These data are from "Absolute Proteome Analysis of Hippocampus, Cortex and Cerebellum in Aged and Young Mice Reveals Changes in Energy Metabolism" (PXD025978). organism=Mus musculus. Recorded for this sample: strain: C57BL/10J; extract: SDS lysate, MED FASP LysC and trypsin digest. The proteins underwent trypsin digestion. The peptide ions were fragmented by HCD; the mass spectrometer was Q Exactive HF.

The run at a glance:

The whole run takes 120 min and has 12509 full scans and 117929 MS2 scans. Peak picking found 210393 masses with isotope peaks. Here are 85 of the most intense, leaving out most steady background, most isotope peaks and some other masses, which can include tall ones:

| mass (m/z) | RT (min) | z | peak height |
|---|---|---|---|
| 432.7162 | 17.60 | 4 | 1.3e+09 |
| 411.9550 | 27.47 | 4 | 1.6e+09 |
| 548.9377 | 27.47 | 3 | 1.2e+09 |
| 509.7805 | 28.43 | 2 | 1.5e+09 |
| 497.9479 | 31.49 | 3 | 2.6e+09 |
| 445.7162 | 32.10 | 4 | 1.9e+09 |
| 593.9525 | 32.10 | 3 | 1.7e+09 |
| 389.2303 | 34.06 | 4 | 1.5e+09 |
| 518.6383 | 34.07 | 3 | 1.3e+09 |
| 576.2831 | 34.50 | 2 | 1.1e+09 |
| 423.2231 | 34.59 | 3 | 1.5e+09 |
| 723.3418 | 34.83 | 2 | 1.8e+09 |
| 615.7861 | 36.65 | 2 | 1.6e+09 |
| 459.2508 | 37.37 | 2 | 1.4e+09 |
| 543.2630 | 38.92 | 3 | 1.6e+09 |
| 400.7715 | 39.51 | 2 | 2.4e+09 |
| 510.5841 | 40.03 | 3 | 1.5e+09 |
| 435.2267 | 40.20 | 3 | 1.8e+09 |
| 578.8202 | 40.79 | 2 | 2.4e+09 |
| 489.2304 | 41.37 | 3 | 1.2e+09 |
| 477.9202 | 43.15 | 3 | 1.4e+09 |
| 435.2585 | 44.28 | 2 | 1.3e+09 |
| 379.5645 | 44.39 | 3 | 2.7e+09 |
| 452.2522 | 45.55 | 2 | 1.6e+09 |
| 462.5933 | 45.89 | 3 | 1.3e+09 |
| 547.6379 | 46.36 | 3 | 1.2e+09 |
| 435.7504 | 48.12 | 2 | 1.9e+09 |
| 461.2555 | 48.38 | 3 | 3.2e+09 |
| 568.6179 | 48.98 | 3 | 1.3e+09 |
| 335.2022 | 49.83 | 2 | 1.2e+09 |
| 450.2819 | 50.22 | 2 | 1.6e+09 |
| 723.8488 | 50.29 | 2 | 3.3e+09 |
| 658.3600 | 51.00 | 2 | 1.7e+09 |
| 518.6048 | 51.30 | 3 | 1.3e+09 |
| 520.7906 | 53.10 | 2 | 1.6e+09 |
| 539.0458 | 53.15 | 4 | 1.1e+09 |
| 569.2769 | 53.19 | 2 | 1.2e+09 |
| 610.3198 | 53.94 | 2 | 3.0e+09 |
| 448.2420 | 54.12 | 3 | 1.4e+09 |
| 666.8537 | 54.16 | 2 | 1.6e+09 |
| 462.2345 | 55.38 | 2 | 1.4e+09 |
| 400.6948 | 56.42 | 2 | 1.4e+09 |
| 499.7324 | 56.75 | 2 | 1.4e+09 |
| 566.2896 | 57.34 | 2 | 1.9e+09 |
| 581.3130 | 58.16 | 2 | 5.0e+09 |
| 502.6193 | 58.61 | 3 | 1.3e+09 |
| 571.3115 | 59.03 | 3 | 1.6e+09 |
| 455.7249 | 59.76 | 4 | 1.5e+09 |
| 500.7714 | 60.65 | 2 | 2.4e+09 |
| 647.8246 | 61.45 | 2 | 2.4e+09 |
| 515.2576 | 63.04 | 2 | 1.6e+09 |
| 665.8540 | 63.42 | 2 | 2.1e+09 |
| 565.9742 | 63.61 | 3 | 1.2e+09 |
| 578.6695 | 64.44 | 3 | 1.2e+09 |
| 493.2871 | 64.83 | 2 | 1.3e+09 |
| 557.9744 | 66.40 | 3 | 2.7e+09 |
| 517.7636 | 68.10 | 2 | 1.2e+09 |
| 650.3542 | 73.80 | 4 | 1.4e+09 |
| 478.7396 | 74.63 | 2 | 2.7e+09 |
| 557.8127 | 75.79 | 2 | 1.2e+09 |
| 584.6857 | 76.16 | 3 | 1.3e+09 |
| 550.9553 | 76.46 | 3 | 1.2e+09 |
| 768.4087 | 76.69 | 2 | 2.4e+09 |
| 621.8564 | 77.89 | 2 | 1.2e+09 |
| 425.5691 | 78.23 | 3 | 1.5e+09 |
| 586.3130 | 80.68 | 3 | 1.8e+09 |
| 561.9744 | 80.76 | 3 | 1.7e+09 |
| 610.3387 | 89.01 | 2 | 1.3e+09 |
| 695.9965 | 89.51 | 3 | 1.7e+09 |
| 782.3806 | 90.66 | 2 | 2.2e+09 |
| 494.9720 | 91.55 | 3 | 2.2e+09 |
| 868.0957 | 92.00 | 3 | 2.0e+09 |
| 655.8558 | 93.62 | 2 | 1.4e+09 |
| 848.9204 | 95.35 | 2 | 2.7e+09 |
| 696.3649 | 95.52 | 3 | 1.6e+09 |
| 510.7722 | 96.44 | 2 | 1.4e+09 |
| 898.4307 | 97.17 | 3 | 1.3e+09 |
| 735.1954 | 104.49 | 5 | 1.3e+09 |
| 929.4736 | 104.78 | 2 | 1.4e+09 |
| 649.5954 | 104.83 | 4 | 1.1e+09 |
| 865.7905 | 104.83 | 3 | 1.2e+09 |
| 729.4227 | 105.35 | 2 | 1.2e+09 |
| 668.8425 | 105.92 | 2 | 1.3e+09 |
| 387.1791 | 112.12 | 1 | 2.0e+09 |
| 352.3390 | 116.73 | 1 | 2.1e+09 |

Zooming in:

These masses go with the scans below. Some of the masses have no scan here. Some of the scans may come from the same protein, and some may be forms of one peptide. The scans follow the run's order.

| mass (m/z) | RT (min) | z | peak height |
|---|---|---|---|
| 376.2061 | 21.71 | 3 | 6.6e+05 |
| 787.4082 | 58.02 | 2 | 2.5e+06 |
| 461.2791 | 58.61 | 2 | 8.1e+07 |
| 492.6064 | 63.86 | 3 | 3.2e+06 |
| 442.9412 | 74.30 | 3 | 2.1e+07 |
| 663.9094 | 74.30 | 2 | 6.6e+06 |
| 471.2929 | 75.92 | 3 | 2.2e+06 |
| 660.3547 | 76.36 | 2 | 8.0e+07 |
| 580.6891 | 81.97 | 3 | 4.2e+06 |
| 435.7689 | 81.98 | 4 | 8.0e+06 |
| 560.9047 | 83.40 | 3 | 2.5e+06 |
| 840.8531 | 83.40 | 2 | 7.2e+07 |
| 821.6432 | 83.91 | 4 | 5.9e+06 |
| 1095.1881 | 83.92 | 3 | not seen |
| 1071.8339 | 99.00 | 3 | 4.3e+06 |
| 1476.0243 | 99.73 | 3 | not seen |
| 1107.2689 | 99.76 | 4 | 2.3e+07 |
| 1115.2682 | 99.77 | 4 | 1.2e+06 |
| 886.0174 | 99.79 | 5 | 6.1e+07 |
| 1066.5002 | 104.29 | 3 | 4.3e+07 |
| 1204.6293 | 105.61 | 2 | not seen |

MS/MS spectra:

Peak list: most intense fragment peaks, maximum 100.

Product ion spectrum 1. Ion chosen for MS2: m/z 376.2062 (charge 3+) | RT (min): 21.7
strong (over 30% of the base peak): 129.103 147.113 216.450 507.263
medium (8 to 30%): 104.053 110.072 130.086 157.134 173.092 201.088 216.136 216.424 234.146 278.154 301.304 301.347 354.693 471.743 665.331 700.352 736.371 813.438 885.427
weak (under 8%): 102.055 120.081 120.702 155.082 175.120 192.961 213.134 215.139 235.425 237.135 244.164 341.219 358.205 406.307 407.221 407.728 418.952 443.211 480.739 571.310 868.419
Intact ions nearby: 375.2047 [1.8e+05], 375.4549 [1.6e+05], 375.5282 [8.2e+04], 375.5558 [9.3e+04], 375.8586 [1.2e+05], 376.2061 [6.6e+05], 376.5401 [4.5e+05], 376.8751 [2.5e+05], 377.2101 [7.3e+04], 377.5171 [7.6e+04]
Suggested sequence: IAELERHMK - 99%
Matched peaks: 507.263: y8++, 129.103: y1-H2O, 147.113: y1, 110.072: Imm-H, 130.086: y1-NH3, 471.743: y7++, 157.134: a2, 104.053: Imm-M, 700.352: y5, 813.438: y6, 278.154: y2, 571.310: y4, 102.055: Imm-E, 443.211: AELE internal, 407.221: y6++

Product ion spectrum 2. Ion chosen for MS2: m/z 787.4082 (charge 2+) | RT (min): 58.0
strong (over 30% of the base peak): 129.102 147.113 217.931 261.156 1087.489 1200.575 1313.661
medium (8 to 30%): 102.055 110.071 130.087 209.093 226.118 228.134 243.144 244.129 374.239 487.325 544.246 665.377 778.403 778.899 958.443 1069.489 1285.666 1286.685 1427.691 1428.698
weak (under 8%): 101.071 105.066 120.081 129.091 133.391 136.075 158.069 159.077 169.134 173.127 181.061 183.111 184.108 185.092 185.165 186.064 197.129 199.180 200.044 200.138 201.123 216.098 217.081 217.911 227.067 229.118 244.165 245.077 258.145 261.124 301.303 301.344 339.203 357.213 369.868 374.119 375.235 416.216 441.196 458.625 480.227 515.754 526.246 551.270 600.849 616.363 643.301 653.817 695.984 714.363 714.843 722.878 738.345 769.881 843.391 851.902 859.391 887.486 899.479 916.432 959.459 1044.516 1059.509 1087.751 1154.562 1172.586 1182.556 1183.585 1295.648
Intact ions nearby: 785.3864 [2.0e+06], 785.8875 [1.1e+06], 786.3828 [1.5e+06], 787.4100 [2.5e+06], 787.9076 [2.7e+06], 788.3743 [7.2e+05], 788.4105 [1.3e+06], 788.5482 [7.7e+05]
Suggested sequence: EDEIRESVEIINK - 99%
Matched peaks: 261.156: y2, 1087.489: b9, 1200.575: b10, 129.102: y1-H2O, 1313.661: b11, 147.113: y1, 374.239: y3, 244.129: y2-NH3, 778.899: precursor-NH3++, 778.403: precursor-H2O++, 1285.666: a11, 1428.698: b12 iso1, 130.087: y1-NH3, 102.055: a1, 958.443: b8, 665.377: y11++, 1427.691: b12, 487.325: y4, 544.246: b9++, 1069.489: b9-H2O, 243.144: y2-H2O, 228.134: IN internal, 600.849: y10++, 1172.586: a10, 722.878: y12++, 616.363: y5, 714.363: b12++, 1295.648: b11-H2O, 245.077: b2, 859.391: b7, 374.119: b3, 201.123: VE-CO internal, 1182.556: b10-H2O, 357.213: y3-NH3, 200.138: IN-CO internal, 643.301: b5, 227.067: b2-H2O, 217.081: a2, 229.118: VE internal

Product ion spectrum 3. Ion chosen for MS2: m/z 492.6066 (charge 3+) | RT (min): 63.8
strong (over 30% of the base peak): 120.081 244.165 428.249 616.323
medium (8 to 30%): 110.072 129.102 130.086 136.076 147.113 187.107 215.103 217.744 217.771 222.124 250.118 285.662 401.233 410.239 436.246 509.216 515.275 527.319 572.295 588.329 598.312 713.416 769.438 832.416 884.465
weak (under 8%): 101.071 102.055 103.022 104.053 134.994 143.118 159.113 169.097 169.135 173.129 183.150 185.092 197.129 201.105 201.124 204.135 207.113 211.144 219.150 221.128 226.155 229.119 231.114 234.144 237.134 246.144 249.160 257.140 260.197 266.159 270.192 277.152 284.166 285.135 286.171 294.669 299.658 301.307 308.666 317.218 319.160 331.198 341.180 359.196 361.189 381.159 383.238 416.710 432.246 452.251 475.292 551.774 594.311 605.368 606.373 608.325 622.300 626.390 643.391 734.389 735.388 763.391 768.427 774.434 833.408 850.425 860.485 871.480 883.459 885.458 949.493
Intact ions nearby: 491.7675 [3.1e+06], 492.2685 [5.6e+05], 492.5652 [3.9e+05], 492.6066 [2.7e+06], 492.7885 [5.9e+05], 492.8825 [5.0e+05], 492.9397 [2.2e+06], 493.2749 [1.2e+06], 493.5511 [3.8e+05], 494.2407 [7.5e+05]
Suggested sequence: RIMNTFSVVPSPK - 99%
Matched peaks: 120.081: Imm-F, 428.249: y4, 616.323: b5, 244.165: y2, 713.416: y7, 147.113: y1, 129.102: y1-H2O, 588.329: a5, 515.275: b4, 187.107: SV internal, 598.312: b5-H2O, 527.319: y5, 130.086: y1-NH3, 410.239: y4-H2O, 401.233: b3, 832.416: b7-H2O, 104.053: Imm-M, 626.390: y6, 331.198: y3, 159.113: SV-CO internal, 169.097: SV-H2O internal, 226.155: y2-H2O, 763.391: b6, 850.425: b7, 359.196: y10+++, 185.092: PS internal, 270.192: b2, 197.129: VP internal, 860.485: y8, 299.658: b5-H2O++, 949.493: b8, 169.135: VP-CO internal, 416.710: b7-H2O++, 308.666: b5++

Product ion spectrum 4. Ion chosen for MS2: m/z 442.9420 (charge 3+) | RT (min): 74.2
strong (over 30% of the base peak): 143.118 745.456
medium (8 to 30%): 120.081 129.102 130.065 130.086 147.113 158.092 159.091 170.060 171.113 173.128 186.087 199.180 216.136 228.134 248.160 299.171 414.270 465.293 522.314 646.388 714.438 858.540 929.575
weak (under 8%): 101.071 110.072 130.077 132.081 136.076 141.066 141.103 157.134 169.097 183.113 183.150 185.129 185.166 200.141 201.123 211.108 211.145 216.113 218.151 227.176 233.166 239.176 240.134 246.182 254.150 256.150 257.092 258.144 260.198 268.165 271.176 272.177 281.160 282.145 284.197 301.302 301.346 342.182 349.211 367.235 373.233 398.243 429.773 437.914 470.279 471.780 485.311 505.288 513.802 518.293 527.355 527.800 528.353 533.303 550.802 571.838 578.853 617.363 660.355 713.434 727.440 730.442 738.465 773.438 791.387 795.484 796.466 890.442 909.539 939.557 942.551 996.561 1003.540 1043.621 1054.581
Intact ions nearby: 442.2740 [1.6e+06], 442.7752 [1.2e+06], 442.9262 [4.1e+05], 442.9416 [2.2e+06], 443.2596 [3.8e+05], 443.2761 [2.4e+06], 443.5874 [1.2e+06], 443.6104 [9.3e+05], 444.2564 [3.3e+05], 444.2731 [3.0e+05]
Suggested sequence: GLLNAIVIRETK - 99%
Matched peaks: 143.118: a2, 745.456: y6, 299.171: LNA internal, 171.113: b2, 228.134: LN internal, 858.540: y7, 646.388: y5, 147.113: y1, 129.102: y1-H2O, 199.180: LL-CO internal, 929.575: y8, 522.314: y9++, 186.087: NA internal, 465.293: y8++, 158.092: NA-CO internal, 130.086: y1-NH3, 248.160: y2, 578.853: y10++, 157.134: AI-CO internal, 533.303: y4, 429.773: y7++, 373.233: y6++, 1043.621: y9, 513.802: y9-NH3++, 398.243: b4, 200.141: LN-CO internal, 185.129: AI internal, 727.440: y6-H2O, 227.176: LL internal, 284.197: b3

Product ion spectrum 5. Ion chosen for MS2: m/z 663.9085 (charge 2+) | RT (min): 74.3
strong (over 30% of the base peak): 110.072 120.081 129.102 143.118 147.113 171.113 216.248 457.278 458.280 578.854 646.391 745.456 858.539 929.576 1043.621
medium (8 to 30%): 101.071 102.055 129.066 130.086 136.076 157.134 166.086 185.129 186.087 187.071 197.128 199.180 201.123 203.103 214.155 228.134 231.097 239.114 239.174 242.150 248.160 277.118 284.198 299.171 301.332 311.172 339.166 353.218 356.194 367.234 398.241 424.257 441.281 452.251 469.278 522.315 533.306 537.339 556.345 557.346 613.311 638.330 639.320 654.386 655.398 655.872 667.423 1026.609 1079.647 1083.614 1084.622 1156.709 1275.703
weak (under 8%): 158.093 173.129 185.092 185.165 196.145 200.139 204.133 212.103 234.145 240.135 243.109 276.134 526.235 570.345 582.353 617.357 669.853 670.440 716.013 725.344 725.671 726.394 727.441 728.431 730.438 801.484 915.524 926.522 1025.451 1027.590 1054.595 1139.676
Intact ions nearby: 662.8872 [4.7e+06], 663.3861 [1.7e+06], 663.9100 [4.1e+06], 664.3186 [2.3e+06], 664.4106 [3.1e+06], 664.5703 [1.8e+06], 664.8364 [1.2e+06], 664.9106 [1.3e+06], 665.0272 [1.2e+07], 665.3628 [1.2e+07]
Same neutral mass as scan 4, at another charge and at about the same time. Shared peaks include that scan's y4, y5, y6, y7, y8, y9, y9++ and y10++.
Suggested sequence: GLLNAIVIRETK - 99%
Matched peaks: 745.456: y6, 1043.621: y9, 858.539: y7, 929.576: y8, 171.113: b2, 143.118: a2, 129.102: y1-H2O, 646.391: y5, 578.854: y10++, 147.113: y1, 228.134: LN internal, 533.306: y4, 522.315: y9++, 299.171: LNA internal, 248.160: y2, 469.278: b5, 130.086: y1-NH3, 1156.709: y10, 452.251: b5-NH3, 284.198: b3, 1026.609: y9-NH3, 655.398: precursor-NH3++, 186.087: NA internal, 398.241: b4, 157.134: AI-CO internal, 231.097: ET internal, 1079.647: b10, 441.281: a5, 102.055: Imm-E, 185.129: AI internal, 203.103: ET-CO internal, 727.441: y6-H2O, 158.093: NA-CO internal, 200.139: LN-CO internal, 728.431: y6-NH3, 570.345: y10-NH3++, 582.353: b6, 1139.676: y10-NH3

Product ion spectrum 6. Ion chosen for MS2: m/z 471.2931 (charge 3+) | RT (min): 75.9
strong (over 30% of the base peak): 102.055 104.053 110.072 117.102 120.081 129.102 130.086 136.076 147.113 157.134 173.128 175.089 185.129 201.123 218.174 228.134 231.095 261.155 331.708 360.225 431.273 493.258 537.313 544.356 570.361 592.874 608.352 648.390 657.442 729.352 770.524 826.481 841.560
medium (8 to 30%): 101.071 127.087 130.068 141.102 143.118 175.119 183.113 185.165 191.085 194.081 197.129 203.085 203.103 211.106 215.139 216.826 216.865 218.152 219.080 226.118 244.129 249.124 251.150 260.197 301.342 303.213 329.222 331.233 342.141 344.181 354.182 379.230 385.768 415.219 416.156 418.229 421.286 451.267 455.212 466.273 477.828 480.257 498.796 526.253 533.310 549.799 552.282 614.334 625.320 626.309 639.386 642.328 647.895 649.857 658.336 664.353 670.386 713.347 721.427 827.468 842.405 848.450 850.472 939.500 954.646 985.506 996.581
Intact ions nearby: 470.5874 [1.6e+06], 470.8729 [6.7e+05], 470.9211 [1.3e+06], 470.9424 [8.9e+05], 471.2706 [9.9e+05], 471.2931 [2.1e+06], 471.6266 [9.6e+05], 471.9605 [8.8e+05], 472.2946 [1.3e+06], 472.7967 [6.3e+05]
Suggested sequence: VQTEIALLLQRK - 99%
Matched peaks: 129.102: y1-H2O, 147.113: y1, 841.560: y7, 657.442: y5, 544.356: y4, 770.524: y6, 228.134: b2, 130.086: y1-NH3, 648.390: y11-NH3++, 592.874: y10++, 102.055: Imm-E, 431.273: y3, 211.106: b2-NH3, 954.646: y8, 647.895: y11-H2O++, 421.286: y7++, 477.828: y8++, 344.181: TEI internal, 625.320: b6-NH3, 415.219: TEIA internal, 101.071: Imm-Q, 385.768: y6++, 329.222: y5++, 303.213: y2

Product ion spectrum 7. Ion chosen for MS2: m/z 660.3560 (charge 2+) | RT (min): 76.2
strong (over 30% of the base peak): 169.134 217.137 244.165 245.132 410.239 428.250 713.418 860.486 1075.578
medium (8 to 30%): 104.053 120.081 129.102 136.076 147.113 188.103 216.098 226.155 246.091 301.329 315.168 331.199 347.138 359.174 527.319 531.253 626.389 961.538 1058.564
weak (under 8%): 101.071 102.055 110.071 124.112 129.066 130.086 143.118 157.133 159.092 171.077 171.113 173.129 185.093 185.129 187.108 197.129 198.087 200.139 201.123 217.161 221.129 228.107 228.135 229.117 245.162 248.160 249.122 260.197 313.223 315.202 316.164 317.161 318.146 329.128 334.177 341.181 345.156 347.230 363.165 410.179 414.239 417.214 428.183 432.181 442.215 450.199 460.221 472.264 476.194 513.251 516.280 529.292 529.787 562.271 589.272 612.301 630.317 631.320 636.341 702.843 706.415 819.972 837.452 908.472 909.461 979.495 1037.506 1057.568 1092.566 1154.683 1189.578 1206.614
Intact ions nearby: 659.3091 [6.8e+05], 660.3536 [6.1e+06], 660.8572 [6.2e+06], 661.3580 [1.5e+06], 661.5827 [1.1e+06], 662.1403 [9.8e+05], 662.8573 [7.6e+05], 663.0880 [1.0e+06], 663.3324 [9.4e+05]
Compared with scan 3, the neutral mass is about 156.10 Da lighter. The peaks in common include scan 3's y1, y2, y3, y4, y5, y6, y7 and y8. Moved by the same mass: scan 3's b3 to 245.132 (b2 here), b4 to 359.174 (b3 here), b5 to 460.221 (b4 here).
Suggested sequence: IMNTFSVVPSPK - 99%
Matched peaks: 428.250: y4, 217.137: a2, 169.134: VP-CO internal, 713.418: y7, 244.165: y2, 860.486: y8, 1075.578: y10, 410.239: y4-H2O, 245.132: b2, 527.319: y5, 961.538: y9, 216.098: NT internal, 129.102: y1-H2O, 147.113: y1, 120.081: Imm-F, 626.389: y6, 359.174: b3, 246.091: MN internal, 1058.564: y10-H2O iso1, 104.053: Imm-M, 188.103: NT-CO internal, 226.155: y2-H2O, 331.199: y3, 347.138: MNT internal, 1206.614: y11, 1057.568: y10-H2O, 198.087: NT-H2O internal, 472.264: y9-H2O++, 329.128: MNT-H2O internal, 345.156: NTF-H2O internal, 197.129: VP internal, 130.086: y1-NH3, 316.164: FSV-H2O internal, 187.108: SV internal, 442.215: b4-H2O, 249.122: TF internal, 334.177: FSV internal, 363.165: NTF internal, 185.093: PS internal, 529.292: y10-H2O++, 450.199: NTFS internal, 460.221: b4, 221.129: TF-CO internal

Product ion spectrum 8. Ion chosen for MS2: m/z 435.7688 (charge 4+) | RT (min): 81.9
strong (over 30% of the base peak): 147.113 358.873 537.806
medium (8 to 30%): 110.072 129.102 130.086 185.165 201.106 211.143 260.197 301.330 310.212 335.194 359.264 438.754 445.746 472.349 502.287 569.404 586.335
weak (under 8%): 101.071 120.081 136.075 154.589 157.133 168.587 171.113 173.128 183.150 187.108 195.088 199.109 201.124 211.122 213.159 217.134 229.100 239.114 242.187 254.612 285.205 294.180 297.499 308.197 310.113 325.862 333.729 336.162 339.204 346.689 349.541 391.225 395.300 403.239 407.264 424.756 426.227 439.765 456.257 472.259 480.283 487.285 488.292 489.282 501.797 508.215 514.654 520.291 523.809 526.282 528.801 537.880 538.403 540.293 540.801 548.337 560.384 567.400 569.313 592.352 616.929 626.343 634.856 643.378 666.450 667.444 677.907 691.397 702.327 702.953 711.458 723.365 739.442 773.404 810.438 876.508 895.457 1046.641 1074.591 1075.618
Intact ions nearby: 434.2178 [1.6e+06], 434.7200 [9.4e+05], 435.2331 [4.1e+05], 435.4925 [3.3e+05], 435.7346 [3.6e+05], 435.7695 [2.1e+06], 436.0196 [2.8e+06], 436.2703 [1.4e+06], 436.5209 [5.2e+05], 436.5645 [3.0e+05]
Suggested sequence: PTHGDIIRLAPPLVIK - 99%
Matched peaks: 537.806: b10++, 358.873: b10+++, 147.113: y1, 260.197: y2, 130.086: y1-NH3, 129.102: y1-H2O, 502.287: b9++, 359.264: y3, 569.404: y5, 586.335: b11++, 445.746: b8++, 310.212: PLV internal, 110.072: Imm-H, 472.349: y4, 211.143: PL internal, 185.165: LV-CO internal, 335.194: b9+++, 254.612: b5++, 213.159: LV internal, 634.856: b12++, 626.343: b12-NH3++, 691.397: b13++, 528.801: b10-H2O++, 308.197: PPL internal, 508.215: b5, 168.587: b3++, 333.729: y6++, 239.114: TH internal, 183.150: PL-CO internal, 391.225: b11+++, 560.384: y10++, 297.499: b8+++, 514.654: y14+++, 1074.591: b10, 171.113: a2, 242.187: y2-H2O, 548.337: y15+++, 199.109: b2, 702.953: y13++, 407.264: PPLV internal, 195.088: HG internal, 666.450: y6, 310.113: HGD internal, 336.162: b3, 285.205: y5++, 616.929: y11++

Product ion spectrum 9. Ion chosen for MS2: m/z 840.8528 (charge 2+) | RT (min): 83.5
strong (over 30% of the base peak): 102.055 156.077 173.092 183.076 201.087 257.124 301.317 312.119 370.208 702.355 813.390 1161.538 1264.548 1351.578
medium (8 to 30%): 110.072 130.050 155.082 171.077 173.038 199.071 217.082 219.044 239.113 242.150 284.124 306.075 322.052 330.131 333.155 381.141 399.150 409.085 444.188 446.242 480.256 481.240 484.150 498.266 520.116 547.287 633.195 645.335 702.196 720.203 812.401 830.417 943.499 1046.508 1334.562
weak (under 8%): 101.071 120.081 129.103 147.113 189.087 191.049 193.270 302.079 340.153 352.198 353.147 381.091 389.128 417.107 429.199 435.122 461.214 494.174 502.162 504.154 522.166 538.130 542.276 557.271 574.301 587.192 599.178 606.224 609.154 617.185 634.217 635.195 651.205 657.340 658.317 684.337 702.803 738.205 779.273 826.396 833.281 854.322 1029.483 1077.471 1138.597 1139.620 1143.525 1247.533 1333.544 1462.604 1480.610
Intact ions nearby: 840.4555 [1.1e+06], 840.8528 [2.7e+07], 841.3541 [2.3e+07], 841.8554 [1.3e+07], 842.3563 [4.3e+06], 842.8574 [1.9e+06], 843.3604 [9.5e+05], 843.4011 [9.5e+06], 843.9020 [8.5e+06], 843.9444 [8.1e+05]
Suggested sequence: EAESCDCLQGFQLTH - 99%
Matched peaks: 702.355: y6, 156.077: y1, 201.087: b2, 813.390: y7-NH3, 257.124: y2, 183.076: b2-H2O, 173.092: a2, 102.055: a1, 312.119: b3-H2O, 370.208: y3, 1351.578: y12, 1161.538: y10, 1264.548: y11, 943.499: y8, 1046.508: y9, 498.266: y4, 217.082: ES internal, 399.150: b4-H2O, 720.203: b7-H2O, 481.240: y4-NH3, 330.131: b3, 830.417: y7, 199.071: ES-H2O internal, 173.038: SC-H2O internal, 645.335: y5, 333.155: QGF internal, 480.256: y4-H2O, 812.401: y7-H2O, 306.075: SCD internal, 446.242: LQGF internal, 110.072: Imm-H, 1334.562: y12-NH3, 409.085: SCDC internal, 239.113: y2-H2O, 322.052: CDC internal, 242.150: LQ internal, 219.044: CD internal, 738.205: b7, 189.087: ES-CO internal, 617.185: b6-H2O, 833.281: b8-H2O, 1480.610: y13, 101.071: Imm-Q, 1029.483: y9-NH3, 502.162: b5-H2O, 352.198: y3-H2O, 1462.604: y13-H2O, 1143.525: y10-H2O, 191.049: SC internal, 461.214: QGFQ internal, 120.081: Imm-F, 635.195: b6

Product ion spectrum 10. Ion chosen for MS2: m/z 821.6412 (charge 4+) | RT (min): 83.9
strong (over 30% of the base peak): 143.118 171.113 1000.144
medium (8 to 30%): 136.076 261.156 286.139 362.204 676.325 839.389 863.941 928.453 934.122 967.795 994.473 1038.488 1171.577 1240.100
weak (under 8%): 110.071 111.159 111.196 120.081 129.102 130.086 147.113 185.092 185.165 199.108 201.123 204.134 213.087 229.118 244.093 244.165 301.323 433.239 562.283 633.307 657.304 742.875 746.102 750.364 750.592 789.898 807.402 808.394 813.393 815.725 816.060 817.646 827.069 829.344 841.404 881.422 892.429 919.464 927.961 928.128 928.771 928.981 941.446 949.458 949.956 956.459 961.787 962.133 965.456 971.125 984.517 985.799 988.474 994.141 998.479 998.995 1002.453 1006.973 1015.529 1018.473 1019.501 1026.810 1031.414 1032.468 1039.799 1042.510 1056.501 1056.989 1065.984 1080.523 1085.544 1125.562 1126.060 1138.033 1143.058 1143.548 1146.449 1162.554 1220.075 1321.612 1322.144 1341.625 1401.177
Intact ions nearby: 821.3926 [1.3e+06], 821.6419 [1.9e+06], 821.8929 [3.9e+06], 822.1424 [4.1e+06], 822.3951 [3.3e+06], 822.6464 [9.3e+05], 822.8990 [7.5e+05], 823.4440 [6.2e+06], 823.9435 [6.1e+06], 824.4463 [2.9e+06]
Suggested sequence: GIDPTGTYHGDSDLQLERINVYYNEATGGK - 99%
Matched peaks: 143.118: a2, 1000.144: y27+++, 171.113: b2, 1038.488: y28+++, 136.076: Imm-Y, 286.139: b3, 1171.577: y21++, 967.795: y26+++, 839.389: y8, 1240.100: y22++, 261.156: y3, 676.325: y7, 362.204: y4, 863.941: y15++, 984.517: y17++, 129.102: y1-H2O, 147.113: y1, 433.239: y5, 807.402: y14++, 1002.453: y9, 185.092: DP-CO internal, 816.060: b22+++ iso1, 750.364: y27++++, 1085.544: y19++, 204.134: y2, 927.961: y16++, 110.071: Imm-H, 657.304: PTGTYH internal, 827.069: y22+++, 562.283: y6, 130.086: y1-NH3, 815.725: b22+++, 229.118: ID internal, 881.422: y23+++, 1162.554: y21-H2O++, 1143.058: y20++, 742.875: y13++, 213.087: DP internal, 199.108: PT internal, 919.464: y16-NH3++, 244.093: NE internal, 201.123: ID-CO internal

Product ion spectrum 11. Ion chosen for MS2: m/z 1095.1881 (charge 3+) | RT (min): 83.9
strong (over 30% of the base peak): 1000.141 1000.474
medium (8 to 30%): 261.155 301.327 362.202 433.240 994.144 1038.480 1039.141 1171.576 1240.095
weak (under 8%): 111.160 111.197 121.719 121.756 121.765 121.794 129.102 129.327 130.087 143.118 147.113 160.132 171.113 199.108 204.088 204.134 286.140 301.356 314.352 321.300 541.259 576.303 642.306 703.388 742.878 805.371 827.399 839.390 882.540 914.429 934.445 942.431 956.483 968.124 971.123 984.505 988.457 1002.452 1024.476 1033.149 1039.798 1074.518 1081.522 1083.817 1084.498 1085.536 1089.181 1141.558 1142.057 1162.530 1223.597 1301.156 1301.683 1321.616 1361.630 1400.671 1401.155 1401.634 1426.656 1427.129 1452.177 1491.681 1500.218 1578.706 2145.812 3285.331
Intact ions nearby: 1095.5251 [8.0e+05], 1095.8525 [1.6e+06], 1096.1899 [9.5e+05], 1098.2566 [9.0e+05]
Same neutral mass as scan 10, in a different charge state and at about the same time. Recurring here: that scan's y9, y13++, y17++, y19++, y21++, y22++, y27+++ and y28+++.
Suggested sequence: GIDPTGTYHGDSDLQLERINVYYNEATGGK - 99%
Matched peaks: 1000.474: y27+++ iso1, 1000.141: y27+++, 1240.095: y22++, 1171.576: y21++, 1038.480: y28+++, 261.155: y3, 433.240: y5, 362.202: y4, 1085.536: y19++, 984.505: y17++, 1321.616: y23++, 143.118: a2, 1089.181: precursor-H2O+++, 1142.057: b21++ iso1, 129.102: y1-H2O, 1002.452: y9, 147.113: y1, 642.306: b7, 171.113: b2, 1400.671: y25++, 805.371: b8, 204.134: y2, 1141.558: b21++, 1361.630: b24++, 742.878: y13++, 1084.498: y10-NH3, 839.390: y8, 942.431: b9, 541.259: b6, 286.140: b3, 130.087: y1-NH3

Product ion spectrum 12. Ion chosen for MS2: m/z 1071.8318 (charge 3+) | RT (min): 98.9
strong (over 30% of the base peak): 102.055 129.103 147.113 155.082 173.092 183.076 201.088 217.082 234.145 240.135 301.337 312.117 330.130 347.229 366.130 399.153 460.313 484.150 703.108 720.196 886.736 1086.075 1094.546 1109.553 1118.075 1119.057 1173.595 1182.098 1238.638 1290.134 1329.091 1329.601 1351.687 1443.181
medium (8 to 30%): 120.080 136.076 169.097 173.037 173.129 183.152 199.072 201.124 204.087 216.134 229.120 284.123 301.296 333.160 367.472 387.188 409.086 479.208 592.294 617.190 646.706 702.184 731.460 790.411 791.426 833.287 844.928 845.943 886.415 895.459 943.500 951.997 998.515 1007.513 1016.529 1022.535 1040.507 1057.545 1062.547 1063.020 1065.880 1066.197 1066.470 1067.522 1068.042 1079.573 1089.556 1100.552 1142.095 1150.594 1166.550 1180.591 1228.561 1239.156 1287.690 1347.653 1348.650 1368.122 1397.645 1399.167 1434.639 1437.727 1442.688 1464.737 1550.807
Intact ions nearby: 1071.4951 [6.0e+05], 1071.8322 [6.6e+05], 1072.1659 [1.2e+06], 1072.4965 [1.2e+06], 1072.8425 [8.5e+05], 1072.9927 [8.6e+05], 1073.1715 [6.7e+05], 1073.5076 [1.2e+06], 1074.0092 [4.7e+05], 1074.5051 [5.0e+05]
Suggested sequence: EAESCDCLQGFQLTHSLGGGTGSGM(+15.99)GTLLISK - 99%
Matched peaks: 1118.075: y23++, 201.088: b2, 234.145: y2, 183.076: b2-H2O, 173.092: a2, 1173.595: y24-NH3++, 312.117: b3-H2O, 347.229: y3, 720.196: b7-H2O, 147.113: y1, 1351.687: y15, 102.055: a1, 1443.181: y29++ iso1, 1086.075: y23-CH4SO++, 1238.638: y25++, 330.130: b3, 460.313: y4, 129.103: y1-H2O, 1182.098: y24++, 1109.553: y23-NH3++, 399.153: b4-H2O, 217.082: ES internal, 1290.134: y26++, 951.997: y20++, 199.072: ES-H2O internal, 1089.556: y22++, 1399.167: y28++, 1079.573: y11, 844.928: y18++, 833.287: b8-H2O, 120.080: Imm-F, 1287.690: y15-CH4SO, 1007.513: y21-NH3++, 1022.535: y10, 1062.547: y11-NH3, 617.190: b6-H2O, 1347.653: y27++, 1442.688: y29++, 216.134: y2-H2O, 201.124: SL internal, 173.129: SL-CO internal, 895.459: y19++, 409.086: SCDC internal, 731.460: y7, 943.500: y20-NH3++
Apparently also in the isolation window: DSYLILETLPTEYDSRVK [z=2] - 366.130: b3, 592.294: b5, 1094.546: y9, 1437.727: y12, 1550.807: y13

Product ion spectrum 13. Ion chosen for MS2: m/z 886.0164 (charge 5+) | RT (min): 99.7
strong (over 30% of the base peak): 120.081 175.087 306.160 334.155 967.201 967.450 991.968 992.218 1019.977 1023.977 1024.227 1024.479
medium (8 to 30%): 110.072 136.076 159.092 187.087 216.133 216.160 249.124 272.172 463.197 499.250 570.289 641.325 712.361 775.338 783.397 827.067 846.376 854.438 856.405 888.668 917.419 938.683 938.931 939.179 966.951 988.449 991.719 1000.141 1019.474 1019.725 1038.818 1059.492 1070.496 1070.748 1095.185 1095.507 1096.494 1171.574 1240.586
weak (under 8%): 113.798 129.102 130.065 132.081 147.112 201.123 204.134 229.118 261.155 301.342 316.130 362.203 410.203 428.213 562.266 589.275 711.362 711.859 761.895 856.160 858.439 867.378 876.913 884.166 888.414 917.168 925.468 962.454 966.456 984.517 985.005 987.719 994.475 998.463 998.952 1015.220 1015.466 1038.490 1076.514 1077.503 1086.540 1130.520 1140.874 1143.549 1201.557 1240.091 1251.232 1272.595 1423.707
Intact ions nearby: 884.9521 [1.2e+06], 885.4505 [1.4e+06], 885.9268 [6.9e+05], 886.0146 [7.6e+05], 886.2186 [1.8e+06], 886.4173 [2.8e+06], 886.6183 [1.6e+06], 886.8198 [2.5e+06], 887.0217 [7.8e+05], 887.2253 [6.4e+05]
Compared with scan 11, this peptide measures about 1142.50 Da heavier. The peaks in common include that scan's y2, y3, y4, y17++, y21++, y22++, y27+++ and y28+++.
Suggested sequence: FWEVISDEHGIDPTGTYHGDSDLQLERINVYYNEATGGK - 90%
Matched peaks: 306.160: a2, 334.155: b2, 120.081: Imm-F, 1000.141: y27+++, 463.197: b3, 1171.574: y21++, 988.449: b8-H2O, 827.067: y22+++, 1038.818: y28+++ iso1, 1095.185: y30+++, 159.092: Imm-W, 1240.586: y22++ iso1, 110.072: Imm-H, 136.076: Imm-Y, 984.517: y17++, 147.112: y1, 562.266: b4, 362.203: y4, 261.155: y3, 1140.874: y31+++, 1038.490: y28+++, 129.102: y1-H2O, 1251.232: y34+++, 1240.091: y22++, 204.134: y2

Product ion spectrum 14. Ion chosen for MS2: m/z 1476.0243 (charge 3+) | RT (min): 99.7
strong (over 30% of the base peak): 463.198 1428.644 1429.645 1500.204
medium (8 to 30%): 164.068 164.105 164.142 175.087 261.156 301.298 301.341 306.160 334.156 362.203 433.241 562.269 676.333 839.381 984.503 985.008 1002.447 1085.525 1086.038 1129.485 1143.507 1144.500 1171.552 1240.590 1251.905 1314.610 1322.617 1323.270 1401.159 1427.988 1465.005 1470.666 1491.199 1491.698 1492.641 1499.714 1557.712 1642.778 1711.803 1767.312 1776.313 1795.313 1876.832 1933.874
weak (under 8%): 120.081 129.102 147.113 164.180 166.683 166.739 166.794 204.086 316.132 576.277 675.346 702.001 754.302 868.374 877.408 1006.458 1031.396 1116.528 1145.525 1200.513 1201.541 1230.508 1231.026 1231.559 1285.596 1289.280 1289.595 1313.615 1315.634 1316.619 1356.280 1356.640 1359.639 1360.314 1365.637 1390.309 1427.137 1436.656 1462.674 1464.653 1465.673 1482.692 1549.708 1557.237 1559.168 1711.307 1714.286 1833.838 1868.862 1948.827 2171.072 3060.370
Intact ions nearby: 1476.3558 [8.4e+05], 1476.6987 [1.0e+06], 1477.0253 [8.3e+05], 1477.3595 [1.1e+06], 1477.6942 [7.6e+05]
Same neutral mass as scan 13, in a different charge state and at about the same time. Shared peaks include that scan's b2, b3, b4, y1, y3, y4, y17++ and y21++.
Suggested sequence: FWEVISDEHGIDPTGTYHGDSDLQLERINVYYNEATGGK - 99%
Matched peaks: 1429.645: b12 iso1, 1428.644: b12, 463.198: b3, 1499.714: y27++, 334.156: b2, 362.203: y4, 1491.698: y27-NH3++ iso1, 562.269: b4, 433.241: y5, 1002.447: y9, 676.333: y7, 839.381: y8, 1143.507: b9, 306.160: a2, 261.156: y3, 984.503: y17++, 1491.199: y27-NH3++, 1171.552: y21++, 1085.525: y19++, 1313.615: b11, 675.346: b5, 1462.674: b26-H2O++, 1557.237: y28++, 1200.513: b10, 1231.559: y22-NH3++, 1549.708: b27++, 877.408: b7, 1006.458: b8, 120.081: Imm-F, 129.102: y1-H2O, 147.113: y1

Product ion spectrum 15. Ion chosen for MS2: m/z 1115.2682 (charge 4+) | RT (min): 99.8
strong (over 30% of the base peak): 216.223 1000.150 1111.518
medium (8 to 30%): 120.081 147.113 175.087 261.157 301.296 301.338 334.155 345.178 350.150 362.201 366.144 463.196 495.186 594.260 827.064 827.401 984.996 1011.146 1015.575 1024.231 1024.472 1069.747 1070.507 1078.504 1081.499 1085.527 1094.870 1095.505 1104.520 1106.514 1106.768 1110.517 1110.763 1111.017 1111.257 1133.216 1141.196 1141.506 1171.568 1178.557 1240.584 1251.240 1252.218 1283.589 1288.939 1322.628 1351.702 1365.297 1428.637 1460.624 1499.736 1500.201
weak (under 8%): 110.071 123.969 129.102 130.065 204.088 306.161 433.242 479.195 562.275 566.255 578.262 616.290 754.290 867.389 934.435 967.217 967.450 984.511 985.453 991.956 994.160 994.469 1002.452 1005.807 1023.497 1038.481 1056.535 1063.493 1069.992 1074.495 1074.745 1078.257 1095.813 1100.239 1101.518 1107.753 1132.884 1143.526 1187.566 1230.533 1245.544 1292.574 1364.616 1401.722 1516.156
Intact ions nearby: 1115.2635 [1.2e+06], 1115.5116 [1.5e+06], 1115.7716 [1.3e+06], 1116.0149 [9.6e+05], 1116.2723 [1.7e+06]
Suggested sequence: FW(+31.99)EVISDEHGIDPTGTYHGDSDLQLERINVYYNEATGGK - 35%
Matched peaks: 1000.150: y27+++, 1111.017: precursor-NH3++++, 1171.568: y21++, 120.081: Imm-F, 1110.763: precursor-H2O++++, 827.401: y22+++ iso1, 495.186: b3, 147.113: y1, 1085.527: y19++, 1460.624: b12, 1251.240: y34+++, 594.260: b4, 1499.736: y27++, 362.201: y4, 366.144: b2, 1288.939: y35+++, 261.157: y3, 345.178: y4-NH3, 827.064: y22+++, 1078.504: y38++++, 1002.452: y9, 110.071: Imm-H, 129.102: y1-H2O, 562.275: y6, 1101.518: y10, 1038.481: y28+++, 984.511: y17++, 433.242: y5

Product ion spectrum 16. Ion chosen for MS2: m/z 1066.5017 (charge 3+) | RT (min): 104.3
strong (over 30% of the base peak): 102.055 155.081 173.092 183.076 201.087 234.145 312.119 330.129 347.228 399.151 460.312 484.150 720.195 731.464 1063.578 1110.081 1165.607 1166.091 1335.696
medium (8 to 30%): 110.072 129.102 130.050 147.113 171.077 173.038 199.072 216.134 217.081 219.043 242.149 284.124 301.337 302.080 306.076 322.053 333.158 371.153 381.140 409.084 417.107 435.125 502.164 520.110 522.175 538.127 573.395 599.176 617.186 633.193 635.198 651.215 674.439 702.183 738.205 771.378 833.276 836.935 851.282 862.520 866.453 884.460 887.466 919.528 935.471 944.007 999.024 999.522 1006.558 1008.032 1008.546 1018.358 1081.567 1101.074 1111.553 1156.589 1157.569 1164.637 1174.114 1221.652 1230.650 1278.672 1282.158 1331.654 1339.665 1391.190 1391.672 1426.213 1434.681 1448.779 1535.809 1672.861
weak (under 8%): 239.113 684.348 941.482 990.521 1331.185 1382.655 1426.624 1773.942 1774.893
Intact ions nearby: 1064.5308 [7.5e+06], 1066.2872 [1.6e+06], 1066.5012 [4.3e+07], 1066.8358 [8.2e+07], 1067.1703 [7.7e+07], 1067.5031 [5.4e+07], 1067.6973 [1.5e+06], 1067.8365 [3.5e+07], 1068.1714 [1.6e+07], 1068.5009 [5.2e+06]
Against scan 12, this peptide measures about 15.99 Da lighter. The peaks in common include scan 12's b2, b3, y1, y2, y3, y4 and y7. Shifted by that mass, divided by the ion's charge: scan 12's y10 to 1006.558, y11 to 1063.578, y15 to 1335.696, y18++ to 836.935, y19++ to 887.466.
Suggested sequence: EAESCDCLQGFQLTHSLGGGTGSGMGTLLISK - 99%
Matched peaks: 1110.081: y23++, 234.145: y2, 201.087: b2, 183.076: b2-H2O, 1335.696: y15, 1165.607: y24-NH3++, 173.092: a2, 720.195: b7-H2O, 347.228: y3, 312.119: b3-H2O, 102.055: a1, 460.312: y4, 1063.578: y11, 330.129: b3, 731.464: y7, 399.151: b4-H2O, 1339.665: y27++, 919.528: y9, 1434.681: y29++, 1230.650: y25++, 836.935: y18++, 617.186: b6-H2O, 1174.114: y24++, 1535.809: y17, 999.522: y21-NH3++, 1278.672: y14, 1282.158: y26++, 1391.190: y28++, 217.081: ES internal, 1101.074: y23-H2O++, 409.084: SCDC internal, 1221.652: y13, 1081.567: y22++, 944.007: y20++, 1448.779: y16, 147.113: y1, 306.076: SCD internal, 199.072: ES-H2O internal, 573.395: y5, 887.466: y19++, 502.164: b5-H2O, 1008.032: y21++, 833.276: b8-H2O, 129.102: y1-H2O, 1164.637: y12, 1672.861: y18, 738.205: b7, 1006.558: y10, 1018.358: b10-H2O, 322.053: CDC internal, 635.198: b6, 999.024: y21-H2O++, 851.282: b8, 219.043: CD internal, 242.149: LQ internal, 216.134: y2-H2O, 674.439: y6, 110.072: Imm-H, 333.158: QGF internal, 239.113: TH internal, 1382.655: y28-NH3++

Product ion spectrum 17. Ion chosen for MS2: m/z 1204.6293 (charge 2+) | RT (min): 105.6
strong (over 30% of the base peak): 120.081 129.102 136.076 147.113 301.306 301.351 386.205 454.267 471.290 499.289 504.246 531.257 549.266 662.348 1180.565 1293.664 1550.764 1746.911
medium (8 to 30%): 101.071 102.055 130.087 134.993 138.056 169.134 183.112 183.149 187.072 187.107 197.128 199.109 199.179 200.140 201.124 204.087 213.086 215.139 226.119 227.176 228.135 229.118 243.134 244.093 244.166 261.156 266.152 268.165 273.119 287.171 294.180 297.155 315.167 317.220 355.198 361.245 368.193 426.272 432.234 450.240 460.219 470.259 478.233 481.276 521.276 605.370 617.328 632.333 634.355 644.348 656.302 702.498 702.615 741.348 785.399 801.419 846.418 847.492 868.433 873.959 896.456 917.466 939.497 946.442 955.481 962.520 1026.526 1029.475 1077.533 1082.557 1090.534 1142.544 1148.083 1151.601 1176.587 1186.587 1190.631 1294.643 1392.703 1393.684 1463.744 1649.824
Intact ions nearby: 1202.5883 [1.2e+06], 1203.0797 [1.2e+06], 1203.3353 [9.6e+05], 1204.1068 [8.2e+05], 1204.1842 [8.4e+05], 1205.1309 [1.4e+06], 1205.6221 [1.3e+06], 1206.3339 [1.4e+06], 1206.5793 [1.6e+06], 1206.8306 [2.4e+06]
Suggested sequence: ALSGGLYPVSAVLCDDEIMLTIK - 99%
Matched peaks: 1746.911: y16, 386.205: b5, 147.113: y1, 499.289: b6, 1293.664: y11, 136.076: Imm-Y, 471.290: a6, 1550.764: y14, 129.102: y1-H2O, 454.267: PVSAV internal, 662.348: b7, 1180.565: y10, 634.355: a7, 368.193: b5-H2O, 1392.703: y12, 481.276: b6-H2O, 605.370: y5, 315.167: LSGG internal, 644.348: b7-H2O, 955.481: y17++, 1077.533: y9, 228.135: GGL internal, 1463.744: y13, 130.087: y1-NH3, 873.959: y16++, 1649.824: y15, 355.198: PVSA internal, 962.520: y8, 847.492: y7, 102.055: Imm-E, 244.166: a3, 361.245: y3

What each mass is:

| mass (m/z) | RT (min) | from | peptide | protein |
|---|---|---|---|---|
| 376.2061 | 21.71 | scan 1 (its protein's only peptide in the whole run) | IAELERHMK | Erc2 (rests on one peptide) |
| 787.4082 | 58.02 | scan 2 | EDEIRESVEIINK | Oat |
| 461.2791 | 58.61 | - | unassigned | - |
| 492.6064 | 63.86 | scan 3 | RIMNTFSVVPSPK | Tubb4b (or a close relative) |
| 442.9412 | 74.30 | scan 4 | GLLNAIVIRETK | Oat |
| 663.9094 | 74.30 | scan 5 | GLLNAIVIRETK | Oat |
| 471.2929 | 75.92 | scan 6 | VQTEIALLLQRK | Map3k7 |
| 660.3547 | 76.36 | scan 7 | IMNTFSVVPSPK | Tubb4b (or a close relative) |
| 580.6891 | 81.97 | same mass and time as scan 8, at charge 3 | PTHGDIIRLAPPLVIK | Oat |
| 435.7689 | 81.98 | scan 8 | PTHGDIIRLAPPLVIK | Oat |
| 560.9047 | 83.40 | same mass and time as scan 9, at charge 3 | EAESCDCLQGFQLTH | Tubb4b (or a close relative) |
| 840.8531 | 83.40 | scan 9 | EAESCDCLQGFQLTH | Tubb4b (or a close relative) |
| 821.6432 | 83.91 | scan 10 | GIDPTGTYHGDSDLQLERINVYYNEATGGK | Tubb4b |
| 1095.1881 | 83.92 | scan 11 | GIDPTGTYHGDSDLQLERINVYYNEATGGK | Tubb4b |
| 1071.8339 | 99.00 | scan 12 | EAESCDCLQGFQLTHSLGGGTGSGM(+15.99)GTLLISK | Tubb4b (or a close relative) |
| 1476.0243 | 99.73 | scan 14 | FWEVISDEHGIDPTGTYHGDSDLQLERINVYYNEATGGK | Tubb4b |
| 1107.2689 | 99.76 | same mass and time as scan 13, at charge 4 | FWEVISDEHGIDPTGTYHGDSDLQLERINVYYNEATGGK | Tubb4b |
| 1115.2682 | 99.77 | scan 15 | FW(+31.99)EVISDEHGIDPTGTYHGDSDLQLERINVYYNEATGGK (only a guess) | Tubb4b, if the peptide is right |
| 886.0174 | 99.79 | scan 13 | FWEVISDEHGIDPTGTYHGDSDLQLERINVYYNEATGGK | Tubb4b |
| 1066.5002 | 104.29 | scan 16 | EAESCDCLQGFQLTHSLGGGTGSGMGTLLISK | Tubb4b (or a close relative) |
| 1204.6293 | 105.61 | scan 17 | ALSGGLYPVSAVLCDDEIMLTIK | Oat |

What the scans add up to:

- Scans 2, 4, 5, 8 and 17: 4 peptides of Ornithine aminotransferase, mitochondrial (Oat, P29758). These scans cover residues 293-315, 375-386 and 406-434 of its 439 residues.
- Scans 3, 7, 9, 10, 11, 12, 13, 14 and 16: 6 peptides of Tubulin beta-4B chain (Tubb4b, P68372). These scans cover residues 20-58, 123-154 and 162-174 of its 445 residues. 4 of the peptides could also come from a close relative. Scan 15 may belong here too.